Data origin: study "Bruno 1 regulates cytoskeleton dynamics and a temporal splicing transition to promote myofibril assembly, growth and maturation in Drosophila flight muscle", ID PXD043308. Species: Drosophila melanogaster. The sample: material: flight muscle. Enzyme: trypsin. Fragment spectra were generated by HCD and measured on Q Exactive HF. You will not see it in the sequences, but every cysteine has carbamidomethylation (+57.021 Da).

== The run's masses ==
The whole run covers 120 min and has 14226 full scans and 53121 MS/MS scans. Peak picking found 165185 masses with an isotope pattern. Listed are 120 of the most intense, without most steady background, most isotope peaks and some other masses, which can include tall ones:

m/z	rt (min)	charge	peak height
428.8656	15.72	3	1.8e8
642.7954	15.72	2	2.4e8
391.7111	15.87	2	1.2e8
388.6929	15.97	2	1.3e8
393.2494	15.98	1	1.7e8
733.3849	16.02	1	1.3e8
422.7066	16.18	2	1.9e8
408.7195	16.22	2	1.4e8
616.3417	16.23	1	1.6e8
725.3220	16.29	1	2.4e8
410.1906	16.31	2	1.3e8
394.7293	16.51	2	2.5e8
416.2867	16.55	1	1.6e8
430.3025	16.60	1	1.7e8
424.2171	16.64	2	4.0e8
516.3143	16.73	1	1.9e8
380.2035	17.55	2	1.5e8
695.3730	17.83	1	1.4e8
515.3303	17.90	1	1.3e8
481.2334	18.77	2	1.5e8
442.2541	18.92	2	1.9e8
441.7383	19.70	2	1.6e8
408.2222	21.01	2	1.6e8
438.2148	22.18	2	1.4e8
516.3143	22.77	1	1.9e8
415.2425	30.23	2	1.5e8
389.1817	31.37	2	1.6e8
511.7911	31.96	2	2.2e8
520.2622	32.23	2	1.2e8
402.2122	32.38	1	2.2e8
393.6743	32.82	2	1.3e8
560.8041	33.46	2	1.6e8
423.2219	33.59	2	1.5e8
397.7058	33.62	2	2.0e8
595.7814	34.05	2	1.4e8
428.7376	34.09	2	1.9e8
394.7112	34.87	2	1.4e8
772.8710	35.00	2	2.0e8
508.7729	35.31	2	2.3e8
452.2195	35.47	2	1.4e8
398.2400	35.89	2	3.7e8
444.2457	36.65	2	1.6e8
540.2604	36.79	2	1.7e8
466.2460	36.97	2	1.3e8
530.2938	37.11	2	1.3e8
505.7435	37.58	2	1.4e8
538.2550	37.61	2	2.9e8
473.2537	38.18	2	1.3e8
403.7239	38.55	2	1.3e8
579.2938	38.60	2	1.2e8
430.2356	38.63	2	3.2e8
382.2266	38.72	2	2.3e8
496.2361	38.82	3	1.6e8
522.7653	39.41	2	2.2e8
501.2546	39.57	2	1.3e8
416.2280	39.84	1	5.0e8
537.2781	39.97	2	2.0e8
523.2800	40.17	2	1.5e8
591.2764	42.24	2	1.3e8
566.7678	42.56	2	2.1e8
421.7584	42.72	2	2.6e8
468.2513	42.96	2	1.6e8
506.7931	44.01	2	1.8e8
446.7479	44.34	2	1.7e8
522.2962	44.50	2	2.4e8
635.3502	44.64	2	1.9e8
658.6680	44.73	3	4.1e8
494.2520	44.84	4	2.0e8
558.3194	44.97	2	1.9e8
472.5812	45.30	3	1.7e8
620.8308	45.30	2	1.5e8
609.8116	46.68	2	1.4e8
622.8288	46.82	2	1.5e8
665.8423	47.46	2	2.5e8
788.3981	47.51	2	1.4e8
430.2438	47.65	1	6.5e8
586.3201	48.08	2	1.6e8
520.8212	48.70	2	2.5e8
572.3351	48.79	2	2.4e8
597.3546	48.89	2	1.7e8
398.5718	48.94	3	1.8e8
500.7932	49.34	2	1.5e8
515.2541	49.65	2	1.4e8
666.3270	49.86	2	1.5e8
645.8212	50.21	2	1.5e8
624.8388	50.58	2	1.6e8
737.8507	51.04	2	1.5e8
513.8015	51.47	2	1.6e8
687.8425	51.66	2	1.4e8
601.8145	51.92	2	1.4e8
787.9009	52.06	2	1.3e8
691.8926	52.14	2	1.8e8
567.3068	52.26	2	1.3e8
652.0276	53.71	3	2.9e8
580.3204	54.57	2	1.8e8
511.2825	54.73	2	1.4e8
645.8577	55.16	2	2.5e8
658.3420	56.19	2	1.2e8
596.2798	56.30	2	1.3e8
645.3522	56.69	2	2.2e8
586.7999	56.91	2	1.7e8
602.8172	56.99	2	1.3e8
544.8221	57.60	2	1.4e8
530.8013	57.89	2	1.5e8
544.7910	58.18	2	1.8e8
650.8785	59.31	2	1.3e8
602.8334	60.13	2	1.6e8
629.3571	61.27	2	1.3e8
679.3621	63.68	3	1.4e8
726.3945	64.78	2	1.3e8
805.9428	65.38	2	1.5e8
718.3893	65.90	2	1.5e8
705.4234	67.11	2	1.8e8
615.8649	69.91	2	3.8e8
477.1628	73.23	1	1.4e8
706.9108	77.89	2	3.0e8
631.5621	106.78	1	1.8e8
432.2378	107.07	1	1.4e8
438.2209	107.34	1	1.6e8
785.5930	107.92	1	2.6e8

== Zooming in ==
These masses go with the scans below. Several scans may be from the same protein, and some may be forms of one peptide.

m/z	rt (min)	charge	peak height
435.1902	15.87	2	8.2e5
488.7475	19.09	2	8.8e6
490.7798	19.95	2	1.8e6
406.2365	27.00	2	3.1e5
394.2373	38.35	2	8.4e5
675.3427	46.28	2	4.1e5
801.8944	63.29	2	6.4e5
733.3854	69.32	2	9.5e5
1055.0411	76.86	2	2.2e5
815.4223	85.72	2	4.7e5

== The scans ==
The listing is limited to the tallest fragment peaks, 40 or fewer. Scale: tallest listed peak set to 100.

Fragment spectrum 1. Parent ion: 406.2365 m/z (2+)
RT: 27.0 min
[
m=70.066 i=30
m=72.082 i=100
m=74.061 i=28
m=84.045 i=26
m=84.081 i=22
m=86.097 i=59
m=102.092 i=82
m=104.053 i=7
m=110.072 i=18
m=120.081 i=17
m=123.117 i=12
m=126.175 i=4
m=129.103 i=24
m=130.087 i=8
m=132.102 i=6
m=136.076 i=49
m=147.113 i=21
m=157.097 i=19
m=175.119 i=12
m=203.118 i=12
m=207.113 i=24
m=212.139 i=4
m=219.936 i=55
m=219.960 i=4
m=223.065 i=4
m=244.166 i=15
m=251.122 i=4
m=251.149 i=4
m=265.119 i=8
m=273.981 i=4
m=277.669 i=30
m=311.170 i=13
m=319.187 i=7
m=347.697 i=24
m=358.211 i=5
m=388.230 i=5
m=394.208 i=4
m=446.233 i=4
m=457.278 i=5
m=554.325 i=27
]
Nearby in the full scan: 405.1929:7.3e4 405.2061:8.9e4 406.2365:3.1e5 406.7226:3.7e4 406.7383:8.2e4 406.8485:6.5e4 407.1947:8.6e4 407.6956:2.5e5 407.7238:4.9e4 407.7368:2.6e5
Best candidate: VGTPVNPK
Estimated probability: 0.99
Competing matches: none
From: FI04003p (CG1371-RA, B9EQR0)
Peak annotations: imm(V) 72.082, imm(P) 70.066, y5^2 277.669, imm(T) 74.061, y5 554.325, a2 129.103, y7-H2O^2 347.697, imm(K-NH3) 84.081, y1 147.113, b2 157.097, y2 244.166, internal PVN 311.170, y1-NH3 130.087, y6-H2O^2 319.187, y3 358.211, y4 457.278

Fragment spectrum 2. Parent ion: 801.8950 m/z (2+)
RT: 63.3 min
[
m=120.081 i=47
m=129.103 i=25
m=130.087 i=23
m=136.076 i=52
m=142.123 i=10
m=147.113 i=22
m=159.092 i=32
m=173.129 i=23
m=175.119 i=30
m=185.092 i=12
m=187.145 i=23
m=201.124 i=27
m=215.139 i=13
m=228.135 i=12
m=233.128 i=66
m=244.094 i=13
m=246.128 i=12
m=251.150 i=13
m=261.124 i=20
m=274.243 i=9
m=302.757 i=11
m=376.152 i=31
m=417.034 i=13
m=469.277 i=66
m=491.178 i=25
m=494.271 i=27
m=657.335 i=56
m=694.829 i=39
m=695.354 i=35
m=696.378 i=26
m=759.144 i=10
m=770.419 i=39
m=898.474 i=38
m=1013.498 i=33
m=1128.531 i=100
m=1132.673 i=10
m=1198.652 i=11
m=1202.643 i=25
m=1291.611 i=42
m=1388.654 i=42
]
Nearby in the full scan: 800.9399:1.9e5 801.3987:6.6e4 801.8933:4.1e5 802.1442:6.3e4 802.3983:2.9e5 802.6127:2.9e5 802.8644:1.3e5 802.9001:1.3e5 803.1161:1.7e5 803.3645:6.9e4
Best candidate: LTPYDDQIYATFR
Estimated probability: 0.99
Competing matches: none
From: RE39629p (Dmel\CG7519, Q9VP29)
Peak annotations: y9 1128.531, internal PY-CO 233.128, y5 657.335, imm(Y) 136.076, imm(F) 120.081, y11 1388.654, y11^2 694.829, y6 770.419, y7 898.474, y8 1013.498, internal PYD 376.152, y1 175.119, y4 494.271, internal PYDD 491.178, a2 187.145, internal PY 261.124, internal DQ 244.094, b2 215.139

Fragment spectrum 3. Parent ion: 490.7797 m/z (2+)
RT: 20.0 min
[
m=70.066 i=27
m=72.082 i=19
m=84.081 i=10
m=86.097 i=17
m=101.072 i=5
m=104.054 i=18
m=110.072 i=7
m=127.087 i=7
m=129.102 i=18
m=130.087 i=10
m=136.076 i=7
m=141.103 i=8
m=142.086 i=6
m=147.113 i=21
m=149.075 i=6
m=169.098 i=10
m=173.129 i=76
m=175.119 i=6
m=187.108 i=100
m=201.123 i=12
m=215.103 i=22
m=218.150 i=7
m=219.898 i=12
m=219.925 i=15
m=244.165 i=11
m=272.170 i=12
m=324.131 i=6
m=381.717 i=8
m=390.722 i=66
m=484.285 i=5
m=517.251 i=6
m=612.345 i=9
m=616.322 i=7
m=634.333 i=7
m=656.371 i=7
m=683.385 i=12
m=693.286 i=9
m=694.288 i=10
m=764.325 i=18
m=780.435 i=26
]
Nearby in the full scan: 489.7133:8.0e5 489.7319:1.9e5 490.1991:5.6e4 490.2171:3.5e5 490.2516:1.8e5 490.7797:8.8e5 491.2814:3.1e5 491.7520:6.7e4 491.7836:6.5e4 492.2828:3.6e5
Best candidate: SIPAQHTVK
Estimated probability: 0.99
Competing matches: none
From: FI04003p (CG1371-RA, B9EQR0)
Peak annotations: a2 173.129, y7^2 390.722, imm(P) 70.066, y7 780.435, y1 147.113, imm(V) 72.082, y1-H2O 129.102, imm(L/I) 86.097, y6 683.385, b2 201.123, imm(K-NH3) 84.081, internal PA 169.098, y1-NH3 130.087, y5 612.345, internal PA-CO 141.103, y7-H2O^2 381.717, b6-H2O 616.322, imm(H) 110.072, b6 634.333, y4 484.285, imm(Q) 101.072

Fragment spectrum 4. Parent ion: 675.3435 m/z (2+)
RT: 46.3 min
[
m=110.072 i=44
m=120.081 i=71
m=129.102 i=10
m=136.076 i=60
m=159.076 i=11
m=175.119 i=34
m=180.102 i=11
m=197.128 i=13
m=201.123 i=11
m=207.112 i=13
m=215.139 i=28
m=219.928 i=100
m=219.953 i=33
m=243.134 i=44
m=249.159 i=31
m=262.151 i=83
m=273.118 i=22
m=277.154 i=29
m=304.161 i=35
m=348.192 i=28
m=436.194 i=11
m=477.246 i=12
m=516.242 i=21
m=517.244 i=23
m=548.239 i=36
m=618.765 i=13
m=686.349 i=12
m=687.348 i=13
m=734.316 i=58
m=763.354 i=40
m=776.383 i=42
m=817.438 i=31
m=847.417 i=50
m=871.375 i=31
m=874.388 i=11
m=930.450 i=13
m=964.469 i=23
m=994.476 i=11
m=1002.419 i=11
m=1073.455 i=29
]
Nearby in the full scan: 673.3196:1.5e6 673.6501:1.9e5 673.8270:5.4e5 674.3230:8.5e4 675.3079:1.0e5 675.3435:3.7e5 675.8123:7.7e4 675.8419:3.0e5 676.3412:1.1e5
Best candidate: IEIM[Oxidation]AGEISQSR
Estimated probability: 0.99
Competing matches: none
From: LD34147p (Dmel\CG5080, Q7K3E2)
Peak annotations: y2 262.151, y8 847.417, b2 243.134, y7 776.383, y1 175.119, a2 215.139, y4 477.246, y9 994.476
Further peaks fit a co-eluting peptide: IYAMHWGNDSR [z=2] - b2 277.154, b3 348.192, y5 548.239, y7 871.375, y8 1002.419, y9 1073.455

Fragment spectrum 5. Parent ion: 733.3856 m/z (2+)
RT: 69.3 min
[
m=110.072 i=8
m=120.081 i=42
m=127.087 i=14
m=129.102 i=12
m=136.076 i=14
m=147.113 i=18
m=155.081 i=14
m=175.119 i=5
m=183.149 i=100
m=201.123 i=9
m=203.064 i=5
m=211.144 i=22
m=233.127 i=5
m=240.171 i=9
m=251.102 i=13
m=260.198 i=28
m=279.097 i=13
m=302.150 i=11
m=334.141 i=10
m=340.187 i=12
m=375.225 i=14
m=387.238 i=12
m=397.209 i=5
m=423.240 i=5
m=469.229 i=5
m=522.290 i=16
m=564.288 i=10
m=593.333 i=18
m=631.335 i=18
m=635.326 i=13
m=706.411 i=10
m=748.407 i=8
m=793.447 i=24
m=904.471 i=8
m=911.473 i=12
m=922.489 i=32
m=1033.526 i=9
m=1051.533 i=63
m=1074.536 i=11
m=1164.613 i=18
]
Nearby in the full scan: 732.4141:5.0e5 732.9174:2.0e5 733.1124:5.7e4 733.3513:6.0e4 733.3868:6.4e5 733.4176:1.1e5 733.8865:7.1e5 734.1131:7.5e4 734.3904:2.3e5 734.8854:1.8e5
Best candidate: FGPIEESLAFDLK
Estimated probability: 0.99
Competing matches: none
From: FI04003p (CG1371-RA, B9EQR0)
Peak annotations: internal PI-CO 183.149, y9 1051.533, imm(F) 120.081, y8 922.489, y2 260.198, y7 793.447, internal PI 211.144, y10 1164.613, y5 593.333, y1 147.113, y11^2 631.335, y4 522.290, internal GP 155.081, y3 375.225, internal GP-CO 127.087, internal PIE 340.187, y1-H2O 129.102, b3 302.150, y6 706.411, internal AFD 334.141, y9-H2O 1033.526, internal SL 201.123, y8-H2O 904.471, internal PIEE 469.229, internal GPIE 397.209

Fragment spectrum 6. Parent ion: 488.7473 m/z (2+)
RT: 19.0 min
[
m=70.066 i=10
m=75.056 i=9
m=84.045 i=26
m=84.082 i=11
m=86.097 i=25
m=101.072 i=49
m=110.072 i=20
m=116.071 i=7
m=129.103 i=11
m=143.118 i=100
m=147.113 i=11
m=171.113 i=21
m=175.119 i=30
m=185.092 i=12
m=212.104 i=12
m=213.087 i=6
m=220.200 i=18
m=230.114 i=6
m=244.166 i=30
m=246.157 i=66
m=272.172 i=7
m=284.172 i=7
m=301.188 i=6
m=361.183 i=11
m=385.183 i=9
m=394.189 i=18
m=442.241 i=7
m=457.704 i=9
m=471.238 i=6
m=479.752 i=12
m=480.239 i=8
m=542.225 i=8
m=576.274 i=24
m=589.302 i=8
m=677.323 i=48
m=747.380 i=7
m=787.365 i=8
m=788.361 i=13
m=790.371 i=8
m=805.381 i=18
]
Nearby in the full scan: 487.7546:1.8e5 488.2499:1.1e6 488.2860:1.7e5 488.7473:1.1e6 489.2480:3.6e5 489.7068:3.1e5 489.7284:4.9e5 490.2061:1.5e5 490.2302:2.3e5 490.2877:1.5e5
Best candidate: QTASFSAHK
Estimated probability: 0.95
Competing matches: none
From: FI04003p (CG1371-RA, B9EQR0)
Peak annotations: a1 101.072, imm(Q-NH3) 84.045, imm(H) 110.072, b2-H2O 212.104, y1-H2O 129.103, y1 147.113, imm(K-NH3) 84.082, y4 442.241, y2 284.172, y7 747.380, b2-NH3 213.087, b2 230.114

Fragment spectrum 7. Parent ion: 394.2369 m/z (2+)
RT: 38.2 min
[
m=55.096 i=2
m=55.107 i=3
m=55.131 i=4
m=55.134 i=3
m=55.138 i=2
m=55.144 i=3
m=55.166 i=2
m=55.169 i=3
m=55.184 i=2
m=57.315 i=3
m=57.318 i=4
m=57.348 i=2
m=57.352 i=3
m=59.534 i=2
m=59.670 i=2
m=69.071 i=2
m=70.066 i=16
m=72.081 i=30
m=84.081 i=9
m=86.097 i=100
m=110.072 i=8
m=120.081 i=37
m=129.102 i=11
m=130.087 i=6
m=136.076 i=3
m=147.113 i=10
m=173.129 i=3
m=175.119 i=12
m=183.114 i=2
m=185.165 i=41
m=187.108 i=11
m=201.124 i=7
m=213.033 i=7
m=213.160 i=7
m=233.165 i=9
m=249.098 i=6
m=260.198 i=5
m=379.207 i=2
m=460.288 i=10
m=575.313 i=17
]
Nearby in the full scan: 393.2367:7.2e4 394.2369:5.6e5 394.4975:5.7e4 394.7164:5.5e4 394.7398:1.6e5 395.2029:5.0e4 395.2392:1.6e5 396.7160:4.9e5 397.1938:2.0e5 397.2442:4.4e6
Best candidate: IVDITAR
Estimated probability: 0.85
Competing matches: something unlisted 0.15
From: FI04003p (CG1371-RA, B9EQR0)
Peak annotations: imm(L/I) 86.097, a2 185.165, imm(V) 72.081, y5 575.313, y1 175.119, y4 460.288, b2 213.160

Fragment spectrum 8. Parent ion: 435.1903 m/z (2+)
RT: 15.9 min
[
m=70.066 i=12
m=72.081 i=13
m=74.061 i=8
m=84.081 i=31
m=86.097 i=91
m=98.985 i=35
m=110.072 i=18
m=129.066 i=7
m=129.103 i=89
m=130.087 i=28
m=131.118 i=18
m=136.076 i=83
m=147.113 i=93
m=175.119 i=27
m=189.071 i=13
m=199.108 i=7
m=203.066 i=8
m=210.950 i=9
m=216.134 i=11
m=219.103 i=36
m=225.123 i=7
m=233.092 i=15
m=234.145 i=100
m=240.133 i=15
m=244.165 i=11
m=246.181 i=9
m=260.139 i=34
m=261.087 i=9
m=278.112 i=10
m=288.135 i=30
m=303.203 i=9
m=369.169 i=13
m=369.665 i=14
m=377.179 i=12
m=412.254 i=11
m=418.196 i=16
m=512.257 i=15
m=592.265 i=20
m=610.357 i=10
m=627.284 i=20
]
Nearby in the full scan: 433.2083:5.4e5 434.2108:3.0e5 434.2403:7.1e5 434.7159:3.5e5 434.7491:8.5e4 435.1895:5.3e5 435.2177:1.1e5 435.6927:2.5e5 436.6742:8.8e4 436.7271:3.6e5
Best candidate: YNSQSDR
Estimated probability: 0.85
Competing matches: NYSTNDR 0.05
From: LD34147p (Dmel\CG5080, Q7K3E2)
Peak annotations for the first candidate: imm(Y) 136.076, y1 175.119, y5 592.265, y3 377.179, b2 278.112, b2-NH3 261.087

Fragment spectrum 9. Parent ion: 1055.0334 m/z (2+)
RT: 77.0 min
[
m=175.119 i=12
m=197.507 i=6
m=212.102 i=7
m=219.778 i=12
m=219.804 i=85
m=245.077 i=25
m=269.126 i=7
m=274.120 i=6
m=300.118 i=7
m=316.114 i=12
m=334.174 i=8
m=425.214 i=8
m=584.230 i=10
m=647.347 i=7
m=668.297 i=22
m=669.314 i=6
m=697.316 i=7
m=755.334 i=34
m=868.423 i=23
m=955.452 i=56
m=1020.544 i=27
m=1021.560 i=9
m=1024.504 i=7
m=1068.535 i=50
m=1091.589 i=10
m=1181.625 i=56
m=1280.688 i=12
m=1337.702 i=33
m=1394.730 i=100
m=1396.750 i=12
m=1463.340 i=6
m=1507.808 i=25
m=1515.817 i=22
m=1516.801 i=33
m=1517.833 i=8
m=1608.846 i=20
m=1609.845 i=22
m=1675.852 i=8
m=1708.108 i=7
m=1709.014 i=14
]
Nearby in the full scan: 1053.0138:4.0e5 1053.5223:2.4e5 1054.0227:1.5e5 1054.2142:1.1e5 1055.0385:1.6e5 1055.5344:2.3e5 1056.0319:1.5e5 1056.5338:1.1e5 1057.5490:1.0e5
Best candidate: DEAGQTLGGVLLSLSGGESYR
Estimated probability: 0.90
Competing matches: none
From: FI04003p (CG1371-RA, B9EQR0)
Peak annotations: y14 1394.730, y11 1181.625, y9 955.452, y10 1068.535, y7 755.334, y13 1337.702, b2 245.077, y15 1507.808, y8 868.423, y16 13C 1609.845, y6 668.297, y16 1608.846, y1 175.119, y12 1280.688, b3 316.114, b6-H2O 584.230, y3 425.214, b11-NH3 1024.504, b7-H2O 697.316

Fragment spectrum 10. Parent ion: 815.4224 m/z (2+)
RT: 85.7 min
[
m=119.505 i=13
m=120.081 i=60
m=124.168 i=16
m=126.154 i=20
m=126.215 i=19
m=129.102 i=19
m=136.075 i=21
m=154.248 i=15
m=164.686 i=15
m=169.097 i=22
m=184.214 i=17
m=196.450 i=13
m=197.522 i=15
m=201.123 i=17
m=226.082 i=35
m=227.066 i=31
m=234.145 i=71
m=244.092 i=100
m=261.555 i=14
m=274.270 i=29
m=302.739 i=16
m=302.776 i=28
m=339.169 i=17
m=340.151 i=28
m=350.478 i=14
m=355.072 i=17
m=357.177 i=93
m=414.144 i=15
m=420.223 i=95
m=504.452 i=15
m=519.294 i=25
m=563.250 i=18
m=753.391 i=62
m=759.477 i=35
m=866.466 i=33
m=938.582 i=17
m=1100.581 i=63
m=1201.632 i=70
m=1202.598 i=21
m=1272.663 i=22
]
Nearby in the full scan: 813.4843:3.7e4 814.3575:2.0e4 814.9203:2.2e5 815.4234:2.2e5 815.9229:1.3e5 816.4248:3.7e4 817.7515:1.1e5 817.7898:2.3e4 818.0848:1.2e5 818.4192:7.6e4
Best candidate: QDLATSFLSFVWSK as its M+1 isotope
Estimated probability: 0.99
Competing matches: none
From: FI04003p (CG1371-RA, B9EQR0)
Peak annotations: b2 244.092, y3 420.223, b3 357.177, y2 234.145, y10 1201.632, y9 1100.581, y6 753.391, imm(F) 120.081, b2-H2O 226.082, y7 866.466, b2-NH3 227.066, b3-NH3 340.151, y4 519.294, y11 1272.663, y1-H2O 129.102, internal LS 201.123, b3-H2O 339.169

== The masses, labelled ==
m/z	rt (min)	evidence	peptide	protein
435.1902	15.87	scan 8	YNSQSDR	LD34147p (Q7K3E2)
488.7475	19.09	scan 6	QTASFSAHK	FI04003p (B9EQR0)
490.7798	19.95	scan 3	SIPAQHTVK	FI04003p (B9EQR0)
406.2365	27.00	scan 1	VGTPVNPK	FI04003p (B9EQR0)
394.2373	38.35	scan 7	IVDITAR	FI04003p (B9EQR0)
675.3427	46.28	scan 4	IEIM[Oxidation]AGEISQSR	LD34147p (Q7K3E2)
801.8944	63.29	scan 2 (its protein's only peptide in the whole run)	LTPYDDQIYATFR	RE39629p (Q9VP29) (rests on one peptide)
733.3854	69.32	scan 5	FGPIEESLAFDLK	FI04003p (B9EQR0)
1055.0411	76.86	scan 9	DEAGQTLGGVLLSLSGGESYR	FI04003p (B9EQR0)
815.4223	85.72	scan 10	QDLATSFLSFVWSK as its M+1 isotope	FI04003p (B9EQR0)

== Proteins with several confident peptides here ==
- Scans 1, 3, 5, 6, 7, 9 and 10: 7 peptides of FI04003p (CG1371-RA, B9EQR0). These scans cover residues 792-804, 818-826, 836-856, 981-989, 1008-1014, 1045-1052 and 1140-1153 of its 1200 residues.
- Scans 4 and 8: 2 peptides of LD34147p (Dmel\CG5080, Q7K3E2). These scans cover residues 108-114 and 431-442 of its 554 residues.